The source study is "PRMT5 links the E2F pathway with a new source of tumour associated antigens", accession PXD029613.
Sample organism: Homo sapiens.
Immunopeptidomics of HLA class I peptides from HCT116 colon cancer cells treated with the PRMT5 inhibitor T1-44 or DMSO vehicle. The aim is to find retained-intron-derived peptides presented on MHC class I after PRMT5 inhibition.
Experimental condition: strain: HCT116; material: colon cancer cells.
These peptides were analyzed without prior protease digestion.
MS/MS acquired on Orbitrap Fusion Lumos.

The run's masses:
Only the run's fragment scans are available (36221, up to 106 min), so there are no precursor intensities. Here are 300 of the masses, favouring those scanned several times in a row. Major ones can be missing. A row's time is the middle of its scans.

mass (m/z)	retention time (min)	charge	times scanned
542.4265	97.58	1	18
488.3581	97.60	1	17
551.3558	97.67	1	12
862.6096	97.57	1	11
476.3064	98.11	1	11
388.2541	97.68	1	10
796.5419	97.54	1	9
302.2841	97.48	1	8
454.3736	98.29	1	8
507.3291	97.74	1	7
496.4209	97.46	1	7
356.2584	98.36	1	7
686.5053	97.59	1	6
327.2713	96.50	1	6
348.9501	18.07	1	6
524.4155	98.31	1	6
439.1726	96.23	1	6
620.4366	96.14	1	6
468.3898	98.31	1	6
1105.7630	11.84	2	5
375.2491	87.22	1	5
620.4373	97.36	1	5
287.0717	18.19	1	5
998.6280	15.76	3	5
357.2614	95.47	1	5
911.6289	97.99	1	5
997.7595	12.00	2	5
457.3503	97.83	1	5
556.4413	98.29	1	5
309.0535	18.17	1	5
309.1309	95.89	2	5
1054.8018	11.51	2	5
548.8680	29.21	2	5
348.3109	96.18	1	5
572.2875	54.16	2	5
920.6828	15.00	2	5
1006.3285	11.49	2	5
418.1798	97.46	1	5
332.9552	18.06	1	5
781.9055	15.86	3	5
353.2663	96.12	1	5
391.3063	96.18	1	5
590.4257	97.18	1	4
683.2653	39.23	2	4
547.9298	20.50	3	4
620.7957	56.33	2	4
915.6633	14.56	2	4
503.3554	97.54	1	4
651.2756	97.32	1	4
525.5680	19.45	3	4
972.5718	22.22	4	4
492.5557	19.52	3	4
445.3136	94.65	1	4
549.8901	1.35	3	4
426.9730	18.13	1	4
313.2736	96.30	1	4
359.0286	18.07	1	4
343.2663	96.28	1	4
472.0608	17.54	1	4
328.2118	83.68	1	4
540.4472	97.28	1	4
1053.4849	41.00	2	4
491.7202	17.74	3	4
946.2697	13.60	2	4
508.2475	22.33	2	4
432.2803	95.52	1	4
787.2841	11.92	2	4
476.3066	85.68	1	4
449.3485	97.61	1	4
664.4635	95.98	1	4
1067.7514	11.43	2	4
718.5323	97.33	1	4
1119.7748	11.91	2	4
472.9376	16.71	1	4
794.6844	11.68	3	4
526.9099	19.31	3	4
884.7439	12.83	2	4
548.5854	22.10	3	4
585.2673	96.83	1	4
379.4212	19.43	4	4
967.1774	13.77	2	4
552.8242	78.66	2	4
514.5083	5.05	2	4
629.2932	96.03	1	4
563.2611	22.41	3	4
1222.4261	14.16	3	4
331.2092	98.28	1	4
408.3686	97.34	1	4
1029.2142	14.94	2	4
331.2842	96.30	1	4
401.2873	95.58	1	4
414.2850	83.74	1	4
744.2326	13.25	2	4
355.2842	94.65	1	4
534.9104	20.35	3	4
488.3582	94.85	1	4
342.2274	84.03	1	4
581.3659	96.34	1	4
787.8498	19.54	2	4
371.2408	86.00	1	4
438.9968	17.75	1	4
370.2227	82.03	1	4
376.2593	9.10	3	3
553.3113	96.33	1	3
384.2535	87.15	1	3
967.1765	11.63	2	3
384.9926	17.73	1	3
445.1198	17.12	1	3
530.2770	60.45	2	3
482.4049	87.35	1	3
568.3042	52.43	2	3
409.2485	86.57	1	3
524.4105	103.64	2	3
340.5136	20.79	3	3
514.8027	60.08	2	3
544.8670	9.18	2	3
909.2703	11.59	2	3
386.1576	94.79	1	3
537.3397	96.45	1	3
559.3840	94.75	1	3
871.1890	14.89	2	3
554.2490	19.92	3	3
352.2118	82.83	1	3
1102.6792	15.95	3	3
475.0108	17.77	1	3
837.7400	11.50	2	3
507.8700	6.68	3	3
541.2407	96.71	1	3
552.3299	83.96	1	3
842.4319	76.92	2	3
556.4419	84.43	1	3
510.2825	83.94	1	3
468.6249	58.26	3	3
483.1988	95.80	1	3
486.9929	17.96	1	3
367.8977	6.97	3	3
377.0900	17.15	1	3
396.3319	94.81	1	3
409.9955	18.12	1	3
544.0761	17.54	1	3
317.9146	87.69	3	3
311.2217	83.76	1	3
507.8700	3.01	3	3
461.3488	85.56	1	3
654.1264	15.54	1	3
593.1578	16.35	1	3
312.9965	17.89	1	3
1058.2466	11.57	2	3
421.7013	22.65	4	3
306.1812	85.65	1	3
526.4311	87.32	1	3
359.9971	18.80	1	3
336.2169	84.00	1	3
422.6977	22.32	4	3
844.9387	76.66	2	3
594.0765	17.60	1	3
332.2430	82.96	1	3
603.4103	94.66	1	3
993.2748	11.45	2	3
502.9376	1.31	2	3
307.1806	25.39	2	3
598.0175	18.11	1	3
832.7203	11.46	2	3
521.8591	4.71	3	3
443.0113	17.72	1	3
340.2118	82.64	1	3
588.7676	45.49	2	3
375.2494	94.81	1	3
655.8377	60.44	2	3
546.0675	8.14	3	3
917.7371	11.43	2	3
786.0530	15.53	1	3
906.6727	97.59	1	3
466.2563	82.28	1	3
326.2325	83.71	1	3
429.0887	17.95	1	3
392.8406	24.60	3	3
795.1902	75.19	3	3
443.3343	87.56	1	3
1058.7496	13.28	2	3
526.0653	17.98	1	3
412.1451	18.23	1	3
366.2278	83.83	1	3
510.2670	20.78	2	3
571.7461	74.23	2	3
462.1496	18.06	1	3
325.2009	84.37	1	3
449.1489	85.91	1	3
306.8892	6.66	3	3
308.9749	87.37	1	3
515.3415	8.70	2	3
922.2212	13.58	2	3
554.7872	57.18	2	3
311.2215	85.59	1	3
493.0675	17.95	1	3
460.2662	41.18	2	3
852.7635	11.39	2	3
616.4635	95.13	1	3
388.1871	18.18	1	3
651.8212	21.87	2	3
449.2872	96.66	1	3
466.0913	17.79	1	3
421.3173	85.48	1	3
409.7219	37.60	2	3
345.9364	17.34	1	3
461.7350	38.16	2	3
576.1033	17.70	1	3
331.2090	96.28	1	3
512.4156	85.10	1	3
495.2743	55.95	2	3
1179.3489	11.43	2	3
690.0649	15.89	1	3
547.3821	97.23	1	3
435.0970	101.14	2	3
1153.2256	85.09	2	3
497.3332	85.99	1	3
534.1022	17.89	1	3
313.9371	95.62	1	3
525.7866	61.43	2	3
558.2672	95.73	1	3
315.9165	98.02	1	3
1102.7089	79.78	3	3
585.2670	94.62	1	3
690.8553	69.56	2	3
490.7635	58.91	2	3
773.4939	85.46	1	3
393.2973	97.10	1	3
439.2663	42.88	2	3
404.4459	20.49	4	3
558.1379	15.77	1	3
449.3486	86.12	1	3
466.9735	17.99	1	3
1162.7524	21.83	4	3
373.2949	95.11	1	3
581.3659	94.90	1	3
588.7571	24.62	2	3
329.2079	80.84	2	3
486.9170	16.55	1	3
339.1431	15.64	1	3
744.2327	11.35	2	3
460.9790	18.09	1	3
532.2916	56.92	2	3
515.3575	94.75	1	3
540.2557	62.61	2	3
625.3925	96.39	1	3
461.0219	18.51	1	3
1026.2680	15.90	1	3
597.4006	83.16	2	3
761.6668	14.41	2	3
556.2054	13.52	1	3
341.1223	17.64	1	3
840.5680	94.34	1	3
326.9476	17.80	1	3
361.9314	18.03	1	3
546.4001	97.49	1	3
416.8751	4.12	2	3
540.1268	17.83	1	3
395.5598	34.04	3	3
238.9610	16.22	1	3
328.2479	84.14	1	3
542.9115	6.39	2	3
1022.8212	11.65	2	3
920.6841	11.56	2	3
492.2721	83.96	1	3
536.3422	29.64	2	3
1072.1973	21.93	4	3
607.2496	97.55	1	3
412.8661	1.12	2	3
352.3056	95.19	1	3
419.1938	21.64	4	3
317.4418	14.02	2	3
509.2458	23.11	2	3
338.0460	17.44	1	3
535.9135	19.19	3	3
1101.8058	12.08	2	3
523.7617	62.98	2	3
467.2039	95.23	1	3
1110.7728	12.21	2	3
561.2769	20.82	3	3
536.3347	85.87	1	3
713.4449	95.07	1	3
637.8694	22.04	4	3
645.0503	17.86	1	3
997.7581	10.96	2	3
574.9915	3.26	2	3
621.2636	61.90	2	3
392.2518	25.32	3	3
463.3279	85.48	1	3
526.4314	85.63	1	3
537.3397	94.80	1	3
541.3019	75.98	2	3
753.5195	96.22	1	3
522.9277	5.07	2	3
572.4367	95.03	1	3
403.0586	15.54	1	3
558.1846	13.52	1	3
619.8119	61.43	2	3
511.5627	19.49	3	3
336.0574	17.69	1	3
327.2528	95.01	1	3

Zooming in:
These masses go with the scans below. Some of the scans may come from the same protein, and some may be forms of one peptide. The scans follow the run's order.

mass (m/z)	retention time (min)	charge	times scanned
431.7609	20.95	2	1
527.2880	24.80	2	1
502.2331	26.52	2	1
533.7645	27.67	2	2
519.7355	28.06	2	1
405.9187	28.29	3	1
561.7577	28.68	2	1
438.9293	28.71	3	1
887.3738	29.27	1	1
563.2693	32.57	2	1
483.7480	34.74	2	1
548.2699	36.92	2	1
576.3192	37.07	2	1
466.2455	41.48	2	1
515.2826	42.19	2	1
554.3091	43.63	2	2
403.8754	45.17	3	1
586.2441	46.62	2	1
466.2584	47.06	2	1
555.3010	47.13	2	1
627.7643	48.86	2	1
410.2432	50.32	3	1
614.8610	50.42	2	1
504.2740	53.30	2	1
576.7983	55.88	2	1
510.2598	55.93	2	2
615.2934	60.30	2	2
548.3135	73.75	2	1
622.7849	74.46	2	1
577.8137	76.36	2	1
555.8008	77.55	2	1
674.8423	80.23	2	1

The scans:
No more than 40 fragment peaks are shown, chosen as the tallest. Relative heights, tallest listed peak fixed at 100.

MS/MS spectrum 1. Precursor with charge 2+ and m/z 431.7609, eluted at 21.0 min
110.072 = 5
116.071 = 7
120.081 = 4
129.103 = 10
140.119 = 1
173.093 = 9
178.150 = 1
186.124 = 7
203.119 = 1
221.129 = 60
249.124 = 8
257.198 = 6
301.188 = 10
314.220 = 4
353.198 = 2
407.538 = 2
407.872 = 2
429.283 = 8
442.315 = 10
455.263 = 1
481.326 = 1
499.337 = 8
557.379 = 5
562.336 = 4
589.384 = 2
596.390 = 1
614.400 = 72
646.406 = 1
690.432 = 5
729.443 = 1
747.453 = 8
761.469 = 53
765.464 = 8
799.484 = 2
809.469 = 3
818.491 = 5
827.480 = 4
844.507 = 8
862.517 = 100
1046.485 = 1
Candidates, best first:
  TFGKKKGP - almost certain
What each peak is: prec (862.517); y6 (614.400); a2 (221.129); y7 (761.469); y3 (301.188); internal GKKK (442.315); y2 (173.093); y4 (429.283); b7 (747.453); b2 (249.124); y1 (116.071); internal GK (186.124); internal KK (257.198); b6 (690.432); y5 (557.379); internal GKK (314.220); Imm-F (120.081); b5 (562.336); b7-H2O (729.443)

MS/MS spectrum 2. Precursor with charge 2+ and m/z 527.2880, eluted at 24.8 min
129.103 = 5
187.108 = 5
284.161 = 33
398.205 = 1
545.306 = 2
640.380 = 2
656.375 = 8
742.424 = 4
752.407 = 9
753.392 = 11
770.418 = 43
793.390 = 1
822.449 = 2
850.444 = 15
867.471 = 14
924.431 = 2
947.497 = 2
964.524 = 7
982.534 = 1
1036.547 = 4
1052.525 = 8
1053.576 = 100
Candidates, best first:
  REIEKNPPA - almost certain
What each peak is: prec (1053.576); b6 (770.418); y3 (284.161); b7-NH3 (850.444); b7 (867.471); b6-NH3 (753.392); b6-H2O (752.407); b5 (656.375); b8 (964.524); y2 (187.108); a6 (742.424); b8-NH3 (947.497); y4 (398.205)

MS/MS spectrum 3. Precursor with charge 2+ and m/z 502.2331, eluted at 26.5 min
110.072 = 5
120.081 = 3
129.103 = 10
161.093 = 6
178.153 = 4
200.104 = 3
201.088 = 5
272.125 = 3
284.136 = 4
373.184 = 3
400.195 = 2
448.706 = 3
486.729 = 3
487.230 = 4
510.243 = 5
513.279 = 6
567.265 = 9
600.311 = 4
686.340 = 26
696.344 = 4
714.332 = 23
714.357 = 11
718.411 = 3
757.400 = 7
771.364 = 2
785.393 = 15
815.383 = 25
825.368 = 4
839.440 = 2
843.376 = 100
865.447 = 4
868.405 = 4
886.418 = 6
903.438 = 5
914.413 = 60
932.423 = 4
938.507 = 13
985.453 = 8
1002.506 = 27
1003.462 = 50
Candidates, best first:
  SERHGFEAA - almost certain
What each peak is: b7 (843.376); b8 (914.413); prec (1003.462); a6 (686.340); a7 (815.383); b6 (714.332); b5 (567.265); a8 (886.418); y2 (161.093); Imm-H (110.072); b4 (510.243); internal EA (201.088); b5 2+ (284.136); b7-H2O (825.368); b8-H2O 2+ (448.706); y3-H2O (272.125); Imm-F (120.081); b3 (373.184)

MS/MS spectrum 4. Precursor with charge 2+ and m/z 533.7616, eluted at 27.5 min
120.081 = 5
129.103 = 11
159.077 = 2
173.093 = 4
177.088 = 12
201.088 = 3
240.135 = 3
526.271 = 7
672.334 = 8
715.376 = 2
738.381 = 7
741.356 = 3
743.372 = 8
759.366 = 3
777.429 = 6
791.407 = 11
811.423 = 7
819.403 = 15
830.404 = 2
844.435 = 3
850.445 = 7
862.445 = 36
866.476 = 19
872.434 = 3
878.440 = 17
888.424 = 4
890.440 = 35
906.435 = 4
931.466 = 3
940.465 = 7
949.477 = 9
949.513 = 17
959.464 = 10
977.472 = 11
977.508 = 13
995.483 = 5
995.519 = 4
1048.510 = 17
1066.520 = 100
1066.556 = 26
Candidates, best first:
  REKEEFASA - almost certain
What each peak is: prec (1066.520); a7 (862.445); b7 (890.440); b6 (819.403); y2 (177.088); a6 (791.407); b8 (977.472); b8-H2O (959.464); a8 (949.477); b5 (672.334); Imm-F (120.081); b7-H2O (872.434); y2-H2O (159.077)

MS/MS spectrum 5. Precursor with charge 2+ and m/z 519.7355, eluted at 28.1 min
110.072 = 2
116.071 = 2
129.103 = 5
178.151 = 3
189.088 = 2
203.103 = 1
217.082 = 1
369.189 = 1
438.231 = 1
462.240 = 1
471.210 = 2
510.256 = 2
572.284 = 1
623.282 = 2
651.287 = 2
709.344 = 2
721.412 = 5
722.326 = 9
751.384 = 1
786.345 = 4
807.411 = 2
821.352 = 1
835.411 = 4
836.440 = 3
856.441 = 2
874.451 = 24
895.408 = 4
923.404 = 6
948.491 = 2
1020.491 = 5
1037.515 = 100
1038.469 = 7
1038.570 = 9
Candidates, best first:
  AEEHGVYHP - highly likely
What each peak is: prec (1038.469); b8 (923.404); a8 (895.408); b7 (786.345); y1 (116.071); b6 (623.282); Imm-H (110.072); y6 (709.344); y5 (572.284)

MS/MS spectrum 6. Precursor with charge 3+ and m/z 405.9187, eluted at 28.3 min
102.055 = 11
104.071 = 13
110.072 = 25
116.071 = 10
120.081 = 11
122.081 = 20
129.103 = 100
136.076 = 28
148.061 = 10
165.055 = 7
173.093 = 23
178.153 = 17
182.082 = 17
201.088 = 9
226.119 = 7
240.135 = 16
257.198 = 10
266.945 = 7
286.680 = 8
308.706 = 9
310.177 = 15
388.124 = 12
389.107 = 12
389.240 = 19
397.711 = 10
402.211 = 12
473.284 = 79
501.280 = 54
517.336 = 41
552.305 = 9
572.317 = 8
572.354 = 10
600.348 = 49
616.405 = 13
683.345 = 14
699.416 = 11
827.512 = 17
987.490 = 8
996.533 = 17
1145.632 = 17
Candidates, best first:
  SSRAVVVKKIE - almost certain
What each peak is: a5 (473.284); b5 (501.280); b6 (600.348); y4 (517.336); y3 (389.240); b8 (827.512); y5 (616.405); b4 (402.211); Imm-E (102.055); b7 (699.416); y1 (148.061); a6 (572.354); y5 2+ (308.706)

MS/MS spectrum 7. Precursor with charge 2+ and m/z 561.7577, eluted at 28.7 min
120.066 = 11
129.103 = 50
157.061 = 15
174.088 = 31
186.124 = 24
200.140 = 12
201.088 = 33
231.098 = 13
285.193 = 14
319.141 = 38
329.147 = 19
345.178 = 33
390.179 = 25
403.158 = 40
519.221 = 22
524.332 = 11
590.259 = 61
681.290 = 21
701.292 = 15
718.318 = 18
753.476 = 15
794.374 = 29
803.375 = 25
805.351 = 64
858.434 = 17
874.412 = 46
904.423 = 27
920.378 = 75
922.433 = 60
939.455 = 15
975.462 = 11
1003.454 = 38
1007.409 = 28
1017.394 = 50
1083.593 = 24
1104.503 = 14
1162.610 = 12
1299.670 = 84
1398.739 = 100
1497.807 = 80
Candidates, best first:
  AEQLRM(+15.99)EET - almost certain
What each peak is: y7 (922.433); b7 (874.412); b8 (1003.454); b2 (201.088); y6 (794.374); y7-H2O (904.423); y5 (681.290); b3 (329.147); y7-CH4SO (858.434); b8-CH4SO (939.455); y2-H2O (231.098); a8 (975.462); y1 (120.066)
Looks chimeric with: NSDSQAEAHY (2+, m/z 561.23): y2 (319.141); y3 (390.179); y4 (519.221); y5 (590.259); y6 (718.318); y7 (805.351); y8 (920.378); y9 (1007.409)

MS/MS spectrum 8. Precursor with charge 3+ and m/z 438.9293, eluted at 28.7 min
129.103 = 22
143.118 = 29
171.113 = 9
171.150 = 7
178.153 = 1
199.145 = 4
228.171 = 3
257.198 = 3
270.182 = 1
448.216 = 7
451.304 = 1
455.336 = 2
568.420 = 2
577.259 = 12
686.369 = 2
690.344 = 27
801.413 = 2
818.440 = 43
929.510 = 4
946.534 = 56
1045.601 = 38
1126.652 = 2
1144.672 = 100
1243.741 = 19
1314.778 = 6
Candidates, best first:
  AVVVKKIETRDG - almost certain
What each peak is: y10 (1144.672); y8 (946.534); y7 (818.440); y9 (1045.601); a2 (143.118); y6 (690.344); y11 (1243.741); y5 (577.259); b2 (171.113); y4 (448.216); internal VV-CO (171.150); prec (1314.778); y8-NH3 (929.510); internal VV (199.145); internal KK (257.198); internal VK (228.171); y10-H2O (1126.652); y7-NH3 (801.413); internal VVKK (455.336); b3 (270.182)

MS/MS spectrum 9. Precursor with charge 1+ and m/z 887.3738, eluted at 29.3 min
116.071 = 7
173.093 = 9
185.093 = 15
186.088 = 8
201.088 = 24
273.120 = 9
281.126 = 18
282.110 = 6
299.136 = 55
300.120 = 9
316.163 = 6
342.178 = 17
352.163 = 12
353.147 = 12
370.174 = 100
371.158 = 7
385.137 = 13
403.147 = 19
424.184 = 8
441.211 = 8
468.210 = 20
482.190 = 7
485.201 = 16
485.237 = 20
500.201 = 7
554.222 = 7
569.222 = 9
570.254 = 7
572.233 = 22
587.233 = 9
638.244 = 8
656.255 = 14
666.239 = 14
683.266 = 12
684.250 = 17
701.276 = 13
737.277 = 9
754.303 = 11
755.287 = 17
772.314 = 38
Candidates, best first:
  AESDPSNAP - almost certain
What each peak is: y4-H2O (370.174); internal PSN (299.136); b8 (772.314); b2 (201.088); y5-NH3 (468.210); y5 (485.237); b4 (403.147); internal PSN-H2O (281.126); b8-NH3 (755.287); b7-NH3 (684.250); internal PS (185.093); b7 (701.276); b4-H2O (385.137); b7-H2O (683.266); b8-H2O (754.303); a2 (173.093); b6-H2O (569.222); internal SDP (300.120); b6 (587.233); internal SNA (273.120); internal NA (186.088); y1 (116.071); y4-NH3 (371.158); b5-H2O (482.190); b5 (500.201); internal SDP-H2O (282.110)

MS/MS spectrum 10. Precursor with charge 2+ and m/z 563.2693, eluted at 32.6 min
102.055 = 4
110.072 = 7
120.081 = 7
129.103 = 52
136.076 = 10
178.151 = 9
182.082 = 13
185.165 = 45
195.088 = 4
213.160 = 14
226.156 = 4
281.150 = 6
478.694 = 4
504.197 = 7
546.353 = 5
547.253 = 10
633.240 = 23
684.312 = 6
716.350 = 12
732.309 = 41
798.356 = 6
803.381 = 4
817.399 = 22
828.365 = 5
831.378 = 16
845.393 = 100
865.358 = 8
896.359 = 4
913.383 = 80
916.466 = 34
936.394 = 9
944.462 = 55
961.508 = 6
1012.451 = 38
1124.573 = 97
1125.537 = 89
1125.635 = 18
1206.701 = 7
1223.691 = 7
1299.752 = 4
Candidates, best first:
  LVDNHHEVY - almost certain
What each peak is: b7 (845.393); prec (1125.537); y7 (913.383); b8 (944.462); a2 (185.165); y8 (1012.451); a8 (916.466); a7 (817.399); b2 (213.160); y1 (182.082); b6 (716.350); y4 (547.253); Imm-Y (136.076); Imm-H (110.072); internal DNHH (504.197); y2 (281.150); y5 (684.312); y6 (798.356); b7-NH3 (828.365); y7-NH3 (896.359); Imm-E (102.055)

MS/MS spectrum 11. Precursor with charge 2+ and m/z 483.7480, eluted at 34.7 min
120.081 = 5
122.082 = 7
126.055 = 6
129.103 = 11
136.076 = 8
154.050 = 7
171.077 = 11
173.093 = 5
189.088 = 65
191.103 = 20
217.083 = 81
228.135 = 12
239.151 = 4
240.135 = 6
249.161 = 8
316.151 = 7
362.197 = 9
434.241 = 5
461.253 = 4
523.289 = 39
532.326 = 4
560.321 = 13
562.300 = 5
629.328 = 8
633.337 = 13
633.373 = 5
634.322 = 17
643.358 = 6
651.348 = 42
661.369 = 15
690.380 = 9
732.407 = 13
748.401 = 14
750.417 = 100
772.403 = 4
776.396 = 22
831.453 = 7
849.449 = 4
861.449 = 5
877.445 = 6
Candidates, best first:
  SEVQKGFTA - almost certain
What each peak is: y7 (750.417); b2 (217.083); a2 (189.088); y6 (651.348); y5 (523.289); b7 (776.396); y2 (191.103); y6-NH3 (634.322); a7 (748.401); y7-H2O (732.407); y6-H2O (633.337); internal VQ (228.135); b6 (629.328); b3 (316.151); b8 (877.445); y8-H2O (861.449); internal KGFT (434.241); Imm-F (120.081); y2-H2O (173.093); a8 (849.449); internal QKGF (461.253)

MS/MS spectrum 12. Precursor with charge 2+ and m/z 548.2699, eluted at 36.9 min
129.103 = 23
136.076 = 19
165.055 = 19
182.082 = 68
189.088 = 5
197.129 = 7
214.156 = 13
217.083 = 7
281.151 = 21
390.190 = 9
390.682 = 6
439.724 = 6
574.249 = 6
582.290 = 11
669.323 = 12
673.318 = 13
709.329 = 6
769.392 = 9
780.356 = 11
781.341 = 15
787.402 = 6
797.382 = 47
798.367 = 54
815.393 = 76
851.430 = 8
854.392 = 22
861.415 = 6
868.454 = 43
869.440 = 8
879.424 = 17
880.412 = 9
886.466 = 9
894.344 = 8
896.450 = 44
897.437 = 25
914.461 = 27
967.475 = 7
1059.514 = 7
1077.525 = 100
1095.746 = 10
Candidates, best first:
  QLDKNSEVY - almost certain
What each peak is: b7 (815.393); y1 (182.082); b7-NH3 (798.367); b7-H2O (797.382); b8-H2O (896.450); b8 (914.461); b8-NH3 (897.437); y7 (854.392); y2 (281.151); Imm-Y (136.076); a2 (214.156); b6-NH3 (669.323); b5-NH3 (582.290); a8 (886.466); y8 (967.475); internal SE (217.083); a7 (787.402); internal SE-CO (189.088)

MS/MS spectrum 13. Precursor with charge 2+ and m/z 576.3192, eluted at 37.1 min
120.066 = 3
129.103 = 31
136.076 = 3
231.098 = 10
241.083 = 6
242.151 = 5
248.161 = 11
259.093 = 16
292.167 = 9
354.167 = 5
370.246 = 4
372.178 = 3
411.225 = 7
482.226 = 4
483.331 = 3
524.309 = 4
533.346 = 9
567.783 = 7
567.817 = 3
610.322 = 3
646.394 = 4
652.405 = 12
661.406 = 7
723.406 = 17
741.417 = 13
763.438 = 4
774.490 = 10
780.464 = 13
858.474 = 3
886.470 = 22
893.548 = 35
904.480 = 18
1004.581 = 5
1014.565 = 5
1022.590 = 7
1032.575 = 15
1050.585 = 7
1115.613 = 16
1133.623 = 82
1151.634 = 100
Candidates, best first:
  EELQKIYKT - almost certain
What each peak is: prec (1151.634); y7 (893.548); b7-H2O (886.470); b7 (904.480); b6-H2O (723.406); b2 (259.093); b8 (1032.575); y6 (780.464); b6 (741.417); y5 (652.405); y2 (248.161); a2 (231.098); internal YK (292.167); internal KIYK (533.346); y8 (1022.590); y3 (411.225); b2-H2O (241.083); b3-H2O (354.167); internal LQ (242.151); y8-H2O (1004.581); b8-H2O (1014.565); y4 (524.309); b4-H2O (482.226); y6-NH3 (763.438); internal LQK (370.246); internal LQKI (483.331); y1 (120.066); Imm-Y (136.076); b3 (372.178); b5-H2O (610.322)

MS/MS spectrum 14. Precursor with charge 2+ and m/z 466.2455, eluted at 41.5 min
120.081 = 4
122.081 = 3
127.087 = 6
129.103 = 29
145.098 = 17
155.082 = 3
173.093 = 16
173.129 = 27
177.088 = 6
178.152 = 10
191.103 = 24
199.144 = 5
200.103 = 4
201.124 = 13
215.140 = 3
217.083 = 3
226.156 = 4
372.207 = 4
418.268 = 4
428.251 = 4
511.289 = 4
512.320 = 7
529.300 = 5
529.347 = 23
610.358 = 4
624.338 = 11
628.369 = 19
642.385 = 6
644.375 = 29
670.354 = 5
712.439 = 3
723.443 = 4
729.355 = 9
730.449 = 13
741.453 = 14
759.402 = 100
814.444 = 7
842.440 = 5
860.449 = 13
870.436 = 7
Candidates, best first:
  ATDDGRLLA - almost certain
What each peak is: y7 (759.402); y6 (644.375); y5 (529.347); a2 (145.098); b2 (173.093); y8 (860.449); b7 (729.355); a8 (814.444); y5-NH3 (512.320); b8 (842.440); b2-H2O (155.082); internal TD (217.083)

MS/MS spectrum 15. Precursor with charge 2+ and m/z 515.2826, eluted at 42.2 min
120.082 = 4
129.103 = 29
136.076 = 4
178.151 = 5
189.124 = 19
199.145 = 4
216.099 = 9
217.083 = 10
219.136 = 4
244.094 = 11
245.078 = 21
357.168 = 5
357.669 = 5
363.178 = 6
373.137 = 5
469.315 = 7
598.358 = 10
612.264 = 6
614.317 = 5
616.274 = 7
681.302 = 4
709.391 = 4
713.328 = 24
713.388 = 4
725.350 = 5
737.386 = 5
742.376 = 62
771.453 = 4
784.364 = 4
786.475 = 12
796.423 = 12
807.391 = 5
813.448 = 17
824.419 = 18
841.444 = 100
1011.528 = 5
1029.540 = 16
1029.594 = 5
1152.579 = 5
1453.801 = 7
Candidates, best first:
  NEEKLQVVA - almost certain
What each peak is: b7 (841.444); b6 (742.376); y2 (189.124); b7-NH3 (824.419); a7 (813.448); y7 (786.475); b2 (244.094); a2 (216.099); internal KLQV (469.315); b6-NH3 2+ (363.178); b6-NH3 (725.350); b5 (614.317); b3 (373.137); internal VV (199.145)

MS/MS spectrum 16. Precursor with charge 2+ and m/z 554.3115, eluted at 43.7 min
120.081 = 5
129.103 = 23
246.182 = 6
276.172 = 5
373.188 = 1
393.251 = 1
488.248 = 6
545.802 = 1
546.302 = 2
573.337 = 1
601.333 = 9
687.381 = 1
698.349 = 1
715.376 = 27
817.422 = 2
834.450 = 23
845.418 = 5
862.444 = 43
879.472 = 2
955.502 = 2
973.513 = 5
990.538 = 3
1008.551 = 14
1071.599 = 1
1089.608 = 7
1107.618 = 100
Candidates, best first:
  RTTEINFKV - almost certain
What each peak is: prec (1107.618); b7 (862.444); b6 (715.376); a7 (834.450); b5 (601.333); b4 (488.248); y2 (246.182); b8-NH3 (973.513); Imm-F (120.081); b7-NH3 (845.418); b8 (990.538); y3 (393.251); a6 (687.381); a5 (573.337); b6-NH3 (698.349); prec-NH3 2+ (545.802)

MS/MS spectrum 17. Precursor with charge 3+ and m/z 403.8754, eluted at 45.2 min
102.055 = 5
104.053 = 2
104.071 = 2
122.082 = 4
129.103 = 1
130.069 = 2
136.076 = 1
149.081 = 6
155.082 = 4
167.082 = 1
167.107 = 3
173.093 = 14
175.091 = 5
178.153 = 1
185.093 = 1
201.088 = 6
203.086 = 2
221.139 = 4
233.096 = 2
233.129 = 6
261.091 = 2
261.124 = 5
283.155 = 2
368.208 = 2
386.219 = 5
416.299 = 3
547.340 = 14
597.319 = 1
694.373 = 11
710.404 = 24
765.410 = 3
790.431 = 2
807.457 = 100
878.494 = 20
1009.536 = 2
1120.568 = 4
Candidates, best first:
  AEMAPYMKRL - almost certain
What each peak is: y6 (807.457); y5 (710.404); y7 (878.494); y4 (547.340); a2 (173.093); b2 (201.088); internal PY-CO (233.129); internal PY (261.124); internal MA-CO (175.091); Imm-E (102.055); y9-H2O (1120.568); y3 (416.299); internal EM-CO (233.096); y8 (1009.536); internal MA (203.086); y6-NH3 (790.431); Imm-M (104.053); internal EM (261.091); Imm-Y (136.076)

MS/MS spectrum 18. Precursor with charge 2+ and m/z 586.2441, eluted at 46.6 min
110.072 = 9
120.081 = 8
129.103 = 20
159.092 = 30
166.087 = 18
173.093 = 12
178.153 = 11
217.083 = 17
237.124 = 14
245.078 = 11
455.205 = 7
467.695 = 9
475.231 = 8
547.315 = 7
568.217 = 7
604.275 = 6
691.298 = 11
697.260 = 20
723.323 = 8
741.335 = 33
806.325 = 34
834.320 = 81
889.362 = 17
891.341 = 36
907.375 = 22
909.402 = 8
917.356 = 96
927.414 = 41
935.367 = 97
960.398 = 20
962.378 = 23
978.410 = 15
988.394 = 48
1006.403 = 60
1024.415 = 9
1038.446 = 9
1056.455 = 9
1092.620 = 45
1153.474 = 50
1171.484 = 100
Candidates, best first:
  DEWHEHTAF - almost certain
What each peak is: prec (1171.484); b7 (935.367); b7-H2O (917.356); b6 (834.320); b8 (1006.403); b8-H2O (988.394); y7 (927.414); a6 (806.325); y6 (741.335); Imm-W (159.092); a7 (907.375); b5 (697.260); y1 (166.087); a2 (217.083); a8 (978.410); y2 (237.124); internal TA (173.093); b2 (245.078); y8-H2O (1038.446); y8 (1056.455); Imm-H (110.072); y6-H2O (723.323); Imm-F (120.081); y7-H2O (909.402); y4 (475.231); y7-H2O 2+ (455.205); b4 (568.217); y5 (604.275)

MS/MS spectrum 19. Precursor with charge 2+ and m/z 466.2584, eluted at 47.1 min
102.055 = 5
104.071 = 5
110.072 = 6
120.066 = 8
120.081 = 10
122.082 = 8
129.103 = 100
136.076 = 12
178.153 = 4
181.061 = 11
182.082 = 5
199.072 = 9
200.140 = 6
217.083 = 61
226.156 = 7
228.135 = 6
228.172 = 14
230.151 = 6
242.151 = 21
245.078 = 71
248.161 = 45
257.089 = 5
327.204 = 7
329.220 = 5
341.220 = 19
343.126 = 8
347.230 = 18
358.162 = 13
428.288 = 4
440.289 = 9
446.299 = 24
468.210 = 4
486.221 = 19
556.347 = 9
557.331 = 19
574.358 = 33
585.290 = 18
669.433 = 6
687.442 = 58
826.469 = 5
Candidates, best first:
  DELQVVKT - almost certain
What each peak is: b2 (245.078); a2 (217.083); y6 (687.442); y2 (248.161); y5 (574.358); y4 (446.299); internal LQ (242.151); y5-NH3 (557.331); internal LQV (341.220); b4 (486.221); b5 (585.290); y3 (347.230); internal VK (228.172); b3 (358.162); y5-H2O (556.347); internal LQVV (440.289); y1 (120.066); internal QVV (327.204); internal QV (228.135); y6-H2O (669.433); internal QV-CO (200.140); y2-H2O (230.151); y3-H2O (329.220); y1-H2O (102.055); y4-H2O (428.288); b4-H2O (468.210)

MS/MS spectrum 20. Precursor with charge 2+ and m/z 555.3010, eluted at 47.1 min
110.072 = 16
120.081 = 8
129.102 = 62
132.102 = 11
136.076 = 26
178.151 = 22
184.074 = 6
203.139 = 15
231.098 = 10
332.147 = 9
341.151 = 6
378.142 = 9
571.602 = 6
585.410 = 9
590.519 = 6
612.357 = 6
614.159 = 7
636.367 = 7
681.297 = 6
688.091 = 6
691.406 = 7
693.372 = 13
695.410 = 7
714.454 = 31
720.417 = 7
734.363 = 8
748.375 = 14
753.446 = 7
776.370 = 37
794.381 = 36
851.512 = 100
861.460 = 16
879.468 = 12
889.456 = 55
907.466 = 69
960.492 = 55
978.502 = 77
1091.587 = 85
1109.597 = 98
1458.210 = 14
Candidates, best first:
  EEHERILAI - almost certain
What each peak is: y7 (851.512); prec (1109.597); b8 (978.502); b7 (907.466); b7-H2O (889.456); b8-H2O (960.492); b6-H2O (776.370); b6 (794.381); y6 (714.454); Imm-H (110.072); y2 (203.139); a7 (879.468); y1 (132.102); a2 (231.098); y5 (585.410); b5-H2O 2+ (332.147); b3-H2O (378.142); b5 (681.297); b5 2+ (341.151)

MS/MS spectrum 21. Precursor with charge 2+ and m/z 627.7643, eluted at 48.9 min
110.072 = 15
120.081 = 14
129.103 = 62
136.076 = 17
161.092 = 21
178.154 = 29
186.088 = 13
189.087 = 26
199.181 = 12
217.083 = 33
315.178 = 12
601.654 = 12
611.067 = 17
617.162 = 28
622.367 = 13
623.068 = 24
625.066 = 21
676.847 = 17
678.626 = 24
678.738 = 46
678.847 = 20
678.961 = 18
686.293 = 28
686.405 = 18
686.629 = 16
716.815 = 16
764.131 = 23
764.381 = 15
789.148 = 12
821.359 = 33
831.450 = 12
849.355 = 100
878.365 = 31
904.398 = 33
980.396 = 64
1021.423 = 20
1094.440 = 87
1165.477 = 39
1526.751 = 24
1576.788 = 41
Candidates, best first:
  SEAFHNYMNAA - almost certain
What each peak is: b7 (849.355); b9 (1094.440); b8 (980.396); b10 (1165.477); a7 (821.359); b2 (217.083); b6 (686.293); a2 (189.087); y2 (161.092); y9-NH3 (1021.423); Imm-Y (136.076); Imm-H (110.072); Imm-F (120.081); internal NA (186.088)

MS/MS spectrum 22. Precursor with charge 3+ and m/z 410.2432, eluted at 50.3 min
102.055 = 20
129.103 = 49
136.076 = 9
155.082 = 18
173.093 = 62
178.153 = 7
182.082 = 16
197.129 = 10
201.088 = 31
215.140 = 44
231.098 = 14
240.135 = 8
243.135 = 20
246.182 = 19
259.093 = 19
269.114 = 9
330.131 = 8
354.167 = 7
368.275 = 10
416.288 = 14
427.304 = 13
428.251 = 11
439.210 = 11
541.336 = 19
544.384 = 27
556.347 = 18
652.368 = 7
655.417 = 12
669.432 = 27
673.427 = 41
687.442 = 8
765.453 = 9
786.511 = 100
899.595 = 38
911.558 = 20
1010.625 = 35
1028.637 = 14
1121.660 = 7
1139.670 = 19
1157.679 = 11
Candidates, best first:
  AEEILEKGLKV - almost certain
What each peak is: y7 (786.511); a2 (173.093); internal EI-CO (215.140); y6 (673.427); y8 (899.595); y9-H2O (1010.625); b2 (201.088); y5 (544.384); internal EI (243.135); Imm-E (102.055); y2 (246.182); y10-H2O (1139.670); internal EE (259.093); y9 (1028.637); y4 (416.288); internal EE-CO (231.098); internal KGLK (427.304); y6-H2O (655.417); y10 (1157.679); internal LEKG (428.251); b3 (330.131)

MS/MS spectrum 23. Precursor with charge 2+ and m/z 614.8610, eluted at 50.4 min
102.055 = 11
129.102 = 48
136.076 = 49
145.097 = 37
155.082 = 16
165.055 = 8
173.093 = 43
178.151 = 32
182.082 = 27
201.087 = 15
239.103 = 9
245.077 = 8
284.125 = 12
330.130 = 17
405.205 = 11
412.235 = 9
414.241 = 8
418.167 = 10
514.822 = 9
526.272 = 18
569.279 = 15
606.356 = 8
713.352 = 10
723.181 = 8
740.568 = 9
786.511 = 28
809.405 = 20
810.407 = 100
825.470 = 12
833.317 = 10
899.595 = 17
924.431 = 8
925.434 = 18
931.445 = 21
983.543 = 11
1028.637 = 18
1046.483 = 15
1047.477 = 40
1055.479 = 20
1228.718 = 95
Same neutral mass as scan 22, in a different charge state and at about the same time. Shared peaks include that scan's b2, b3, y7, y8 and y9.
Candidates, best first:
  AEEILEKGLKV - highly likely
What each peak is: prec (1228.718); a2 (173.093); y7 (786.511); y9 (1028.637); b3 (330.130); y8 (899.595); b2 (201.087); b9 (983.543); Imm-E (102.055); y9 2+ (514.822)

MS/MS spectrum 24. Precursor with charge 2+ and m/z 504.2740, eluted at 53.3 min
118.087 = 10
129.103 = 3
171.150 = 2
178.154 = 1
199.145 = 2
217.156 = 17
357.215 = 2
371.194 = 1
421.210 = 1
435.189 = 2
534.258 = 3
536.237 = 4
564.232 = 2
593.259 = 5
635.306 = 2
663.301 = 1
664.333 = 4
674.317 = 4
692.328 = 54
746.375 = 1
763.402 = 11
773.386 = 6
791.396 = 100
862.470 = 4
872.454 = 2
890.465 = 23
Candidates, best first:
  KEYDGVVVV - almost certain
What each peak is: b7 (791.396); b6 (692.328); b8 (890.465); y2 (217.156); a7 (763.402); y1 (118.087); b7-H2O (773.386); b5 (593.259); a6 (664.333); b4 (536.237); b6-H2O (674.317); a8 (862.470); y2-H2O (199.145); internal YDGV (435.189); b8-H2O (872.454); internal DGVV (371.194); b3 (421.210)

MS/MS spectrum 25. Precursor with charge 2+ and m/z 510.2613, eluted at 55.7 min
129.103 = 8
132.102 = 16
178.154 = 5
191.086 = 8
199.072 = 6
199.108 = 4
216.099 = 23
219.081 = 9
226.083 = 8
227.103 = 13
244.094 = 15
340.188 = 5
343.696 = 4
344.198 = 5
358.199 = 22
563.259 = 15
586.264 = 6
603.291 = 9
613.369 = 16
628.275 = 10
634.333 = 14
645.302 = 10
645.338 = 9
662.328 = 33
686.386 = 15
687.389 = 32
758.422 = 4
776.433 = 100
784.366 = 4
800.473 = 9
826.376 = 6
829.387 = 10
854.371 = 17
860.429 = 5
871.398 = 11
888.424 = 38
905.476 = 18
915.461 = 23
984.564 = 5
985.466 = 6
Candidates, best first:
  NEYRVPEL - almost certain
What each peak is: y6 (776.433); b7 (888.424); b5 (662.328); a2 (216.099); y3 (358.199); y7 (905.476); y5 (613.369); y1 (132.102); b4 (563.259); b2 (244.094); a5 (634.333); internal PE (227.103); b7-NH3 (871.398); b5-NH3 (645.302); b2-H2O (226.083); a7 (860.429); y3-H2O (340.188); internal PE-CO (199.108); y6-H2O (758.422)

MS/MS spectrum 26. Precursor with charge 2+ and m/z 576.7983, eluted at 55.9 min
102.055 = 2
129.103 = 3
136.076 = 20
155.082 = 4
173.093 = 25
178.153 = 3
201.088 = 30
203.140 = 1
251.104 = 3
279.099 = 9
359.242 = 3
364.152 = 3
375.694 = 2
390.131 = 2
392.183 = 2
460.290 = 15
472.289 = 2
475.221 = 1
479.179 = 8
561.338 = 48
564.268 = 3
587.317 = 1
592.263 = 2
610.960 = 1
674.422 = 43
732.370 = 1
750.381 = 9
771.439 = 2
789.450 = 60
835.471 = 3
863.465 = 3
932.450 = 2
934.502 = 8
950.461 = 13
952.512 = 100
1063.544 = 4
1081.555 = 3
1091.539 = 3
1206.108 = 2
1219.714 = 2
Candidates, best first:
  AEYDLTTRIA - almost certain
What each peak is: y8 (952.512); y7 (789.450); y5 (561.338); y6 (674.422); b2 (201.088); a2 (173.093); Imm-Y (136.076); y4 (460.290); b8 (950.461); internal YD (279.099); b4 (479.179); y8-H2O (934.502); b9 (1063.544); a5 (564.268); internal YD-CO (251.104); y3 (359.242); b3 (364.152); y9 (1081.555); Imm-E (102.055); y7-H2O (771.439); b8-H2O (932.450); internal YDL (392.183); b5 (592.263); internal LTTR (472.289); y2 (203.140)

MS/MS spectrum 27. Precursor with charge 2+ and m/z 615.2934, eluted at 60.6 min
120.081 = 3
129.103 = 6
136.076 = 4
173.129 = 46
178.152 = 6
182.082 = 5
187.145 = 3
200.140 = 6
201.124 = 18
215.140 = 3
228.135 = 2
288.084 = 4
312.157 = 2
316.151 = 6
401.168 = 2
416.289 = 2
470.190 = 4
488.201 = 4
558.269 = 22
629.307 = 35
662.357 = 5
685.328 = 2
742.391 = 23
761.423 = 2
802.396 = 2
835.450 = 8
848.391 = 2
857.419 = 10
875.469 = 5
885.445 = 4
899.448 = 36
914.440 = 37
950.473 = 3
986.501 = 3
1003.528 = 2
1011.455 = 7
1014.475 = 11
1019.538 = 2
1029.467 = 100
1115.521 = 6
Candidates, best first:
  SLDGDLAGRYY - almost certain
What each peak is: y9 (1029.467); a2 (173.129); y8 (914.440); y5 (629.307); y6 (742.391); y4 (558.269); b2 (201.124); y7 (857.419); y9-H2O (1011.455); b3 (316.151); y1 (182.082); internal DGD (288.084); b9 (885.445); b5 (488.201); Imm-Y (136.076); b5-H2O (470.190); internal LDGD (401.168)
Looks chimeric with: NLQNVDMKIGV (2+, m/z 615.83): b2 (228.135); y4 (416.289); y6 (662.357); y7 (761.423); y8 (875.469); y9 (1003.528)

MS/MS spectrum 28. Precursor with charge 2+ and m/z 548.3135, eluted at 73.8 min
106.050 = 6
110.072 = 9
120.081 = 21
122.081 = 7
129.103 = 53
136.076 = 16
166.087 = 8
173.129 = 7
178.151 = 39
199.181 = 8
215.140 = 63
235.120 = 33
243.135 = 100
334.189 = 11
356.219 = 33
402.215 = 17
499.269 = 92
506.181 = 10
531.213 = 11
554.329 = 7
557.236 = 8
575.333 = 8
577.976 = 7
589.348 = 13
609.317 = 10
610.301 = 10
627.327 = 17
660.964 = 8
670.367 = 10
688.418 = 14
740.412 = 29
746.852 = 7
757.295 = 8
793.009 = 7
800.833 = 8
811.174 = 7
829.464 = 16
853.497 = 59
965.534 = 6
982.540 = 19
Candidates, best first:
  LELLQPHVF - almost certain
What each peak is: b2 (243.135); y4 (499.269); a2 (215.140); y7 (853.497); internal PH (235.120); b3 (356.219); y6 (740.412); Imm-F (120.081); y8 (982.540); y5 (627.327); y3 (402.215); internal PHV (334.189); y5-NH3 (610.301); Imm-H (110.072); y1 (166.087)

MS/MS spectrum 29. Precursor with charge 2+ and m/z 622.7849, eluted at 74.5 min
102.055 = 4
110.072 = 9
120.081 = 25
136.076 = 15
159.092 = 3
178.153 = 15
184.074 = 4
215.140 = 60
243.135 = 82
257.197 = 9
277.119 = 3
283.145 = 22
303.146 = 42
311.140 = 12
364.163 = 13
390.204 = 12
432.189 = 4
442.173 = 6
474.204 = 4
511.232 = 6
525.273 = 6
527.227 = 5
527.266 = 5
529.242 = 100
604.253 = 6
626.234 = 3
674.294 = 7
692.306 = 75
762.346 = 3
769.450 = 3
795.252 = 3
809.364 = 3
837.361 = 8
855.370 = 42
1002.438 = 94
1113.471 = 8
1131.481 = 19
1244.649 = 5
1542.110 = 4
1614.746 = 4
Candidates, best first:
  LEFYYPEHF - almost certain
What each peak is: y4 (529.242); y7 (1002.438); b2 (243.135); y5 (692.306); a2 (215.140); y2 (303.146); y6 (855.370); Imm-F (120.081); internal FY-CO (283.145); y8 (1131.481); Imm-Y (136.076); internal PEH (364.163); b3 (390.204); internal FY (311.140); Imm-H (110.072); y6-H2O (837.361); y8-H2O (1113.471); y5-H2O (674.294); y4-H2O (511.232); internal YPEH (527.227); internal FYY (474.204); y3 (432.189); Imm-E (102.055); internal EF (277.119)

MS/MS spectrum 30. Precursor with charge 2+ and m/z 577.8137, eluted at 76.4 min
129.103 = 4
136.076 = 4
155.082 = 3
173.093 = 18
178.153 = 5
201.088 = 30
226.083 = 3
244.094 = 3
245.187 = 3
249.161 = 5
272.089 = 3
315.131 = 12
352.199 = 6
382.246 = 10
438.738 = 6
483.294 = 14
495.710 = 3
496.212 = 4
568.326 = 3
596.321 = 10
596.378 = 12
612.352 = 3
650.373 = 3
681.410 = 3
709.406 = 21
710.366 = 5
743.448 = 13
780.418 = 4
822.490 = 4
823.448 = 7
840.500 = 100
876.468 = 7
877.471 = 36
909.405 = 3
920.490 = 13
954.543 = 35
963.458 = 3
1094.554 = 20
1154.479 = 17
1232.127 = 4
Candidates, best first:
  AENPFLTHLI - almost certain
What each peak is: y7 (840.500); y8 (954.543); b2 (201.088); internal PFLTHL (709.406); a2 (173.093); y4 (483.294); y6 (743.448); y5 (596.378); b3 (315.131); internal PFLTH (596.321); y3 (382.246); internal LTH (352.199); y7-H2O (822.490); internal EN (244.094); internal EN-H2O (226.083); y2 (245.187)

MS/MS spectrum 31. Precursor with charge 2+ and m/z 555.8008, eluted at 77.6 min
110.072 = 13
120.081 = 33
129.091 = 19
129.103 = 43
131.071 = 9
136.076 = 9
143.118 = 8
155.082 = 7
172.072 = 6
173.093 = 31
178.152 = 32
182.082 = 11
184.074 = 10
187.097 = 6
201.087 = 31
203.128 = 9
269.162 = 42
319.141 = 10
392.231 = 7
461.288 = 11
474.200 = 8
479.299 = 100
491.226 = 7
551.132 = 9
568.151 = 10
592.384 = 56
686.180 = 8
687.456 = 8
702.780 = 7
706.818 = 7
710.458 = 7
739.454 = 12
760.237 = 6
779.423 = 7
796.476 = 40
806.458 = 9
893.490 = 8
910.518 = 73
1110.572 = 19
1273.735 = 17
Candidates, best first:
  AENGFLPIHL - almost certain
What each peak is: y4 (479.299); y8 (910.518); y5 (592.384); y2 (269.162); y7 (796.476); Imm-F (120.081); b2 (201.087); a2 (173.093); Imm-H (110.072); y6 (739.454); y4-H2O (461.288); internal NGF (319.141); y8-NH3 (893.490); internal NG (172.072)

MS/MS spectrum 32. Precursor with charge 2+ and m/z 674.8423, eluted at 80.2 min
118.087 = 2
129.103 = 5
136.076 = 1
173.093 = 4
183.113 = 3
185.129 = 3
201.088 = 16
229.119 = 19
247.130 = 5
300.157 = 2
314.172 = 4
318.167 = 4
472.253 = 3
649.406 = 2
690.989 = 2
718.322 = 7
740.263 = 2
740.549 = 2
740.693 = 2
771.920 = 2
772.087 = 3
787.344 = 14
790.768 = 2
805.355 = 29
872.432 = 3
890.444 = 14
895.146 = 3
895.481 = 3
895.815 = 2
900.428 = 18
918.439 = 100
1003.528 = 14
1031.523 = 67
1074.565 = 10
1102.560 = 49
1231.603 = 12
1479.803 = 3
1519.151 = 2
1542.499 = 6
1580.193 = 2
Candidates, best first:
  RSLDMDSIIAEV - almost certain
What each peak is: b8 (918.439); b9 (1031.523); b10 (1102.560); b7 (805.355); y2-H2O (229.119); b8-H2O (900.428); internal AE (201.088); a9 (1003.528); b7-H2O (787.344); a8 (890.444); b11 (1231.603); a10 (1074.565); b6 (718.322); y2 (247.130); internal AE-CO (173.093); y3 (318.167); internal IAE (314.172); internal IA (185.129); b4 (472.253); y1 (118.087); y3-H2O (300.157)

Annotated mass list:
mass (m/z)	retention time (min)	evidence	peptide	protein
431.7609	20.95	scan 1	TFGKKKGP	FAU
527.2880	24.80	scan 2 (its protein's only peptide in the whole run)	REIEKNPPA	RBM12 (rests on one peptide)
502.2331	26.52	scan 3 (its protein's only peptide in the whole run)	SERHGFEAA	MYH10 (rests on one peptide)
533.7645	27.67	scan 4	REKEEFASA	TELO2
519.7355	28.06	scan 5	AEEHGVYHP	CMTR2
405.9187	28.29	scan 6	SSRAVVVKKIE	KRT8 (or a close relative)
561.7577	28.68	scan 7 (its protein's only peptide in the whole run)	AEQLRM(+15.99)EET	ABCF1 (rests on one peptide)
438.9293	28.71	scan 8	AVVVKKIETRDG	KRT8 (or a close relative)
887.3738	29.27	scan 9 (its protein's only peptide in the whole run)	AESDPSNAP	ELMO2 (rests on one peptide)
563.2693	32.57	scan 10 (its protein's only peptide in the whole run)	LVDNHHEVY	SVIL (rests on one peptide)
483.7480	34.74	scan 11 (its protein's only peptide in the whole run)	SEVQKGFTA	STPG1 (rests on one peptide)
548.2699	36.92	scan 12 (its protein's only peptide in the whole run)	QLDKNSEVY	FAM98B (rests on one peptide)
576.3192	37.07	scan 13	EELQKIYKT	SNX14
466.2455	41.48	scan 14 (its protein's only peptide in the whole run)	ATDDGRLLA	PHIP (or a close relative) (rests on one peptide)
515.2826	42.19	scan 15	NEEKLQVVA	HSDL1
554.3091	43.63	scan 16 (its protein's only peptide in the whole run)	RTTEINFKV	CRABP2 (or a close relative) (rests on one peptide)
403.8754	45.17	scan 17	AEMAPYMKRL	INTS1
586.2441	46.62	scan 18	DEWHEHTAF	CMTR2
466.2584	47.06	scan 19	DELQVVKT	UBR5
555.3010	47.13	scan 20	EEHERILAI	IQGAP1
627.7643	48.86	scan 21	SEAFHNYMNAA	RTN3
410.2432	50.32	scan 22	AEEILEKGLKV	RPL11
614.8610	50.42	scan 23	AEEILEKGLKV	RPL11
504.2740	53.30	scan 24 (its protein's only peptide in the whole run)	KEYDGVVVV	MT-ND6 (rests on one peptide)
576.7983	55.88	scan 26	AEYDLTTRIA	EIF3E
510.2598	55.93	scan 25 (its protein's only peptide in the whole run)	NEYRVPEL	SF3B1 (rests on one peptide)
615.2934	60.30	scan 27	SLDGDLAGRYY	CKB
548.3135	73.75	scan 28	LELLQPHVF	INTS1
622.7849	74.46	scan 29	LEFYYPEHF	CARD10
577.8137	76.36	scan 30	AENPFLTHLI	PRKCD
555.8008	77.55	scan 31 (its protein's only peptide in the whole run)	AENGFLPIHL	ATP1A1 (rests on one peptide)
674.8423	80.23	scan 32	RSLDMDSIIAEV	KRT8 (or a close relative)

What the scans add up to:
- Scans 5 and 18: 2 peptides of Cap-specific mRNA (nucleoside-2'-O-)-methyltransferase 2 (CMTR2, Q8IYT2). These scans cover residues 83-91 and 468-476 of its 770 residues.
- Scans 6, 8 and 32: 3 peptides of Keratin, type II cytoskeletal 8 (KRT8, P05787). These scans cover residues 252-263 and 457-471 of its 483 residues.
- Scans 17 and 28: 2 peptides of Integrator complex subunit 1 (INTS1, Q8N201). These scans cover residues 1915-1923 and 2045-2054 of its 2190 residues.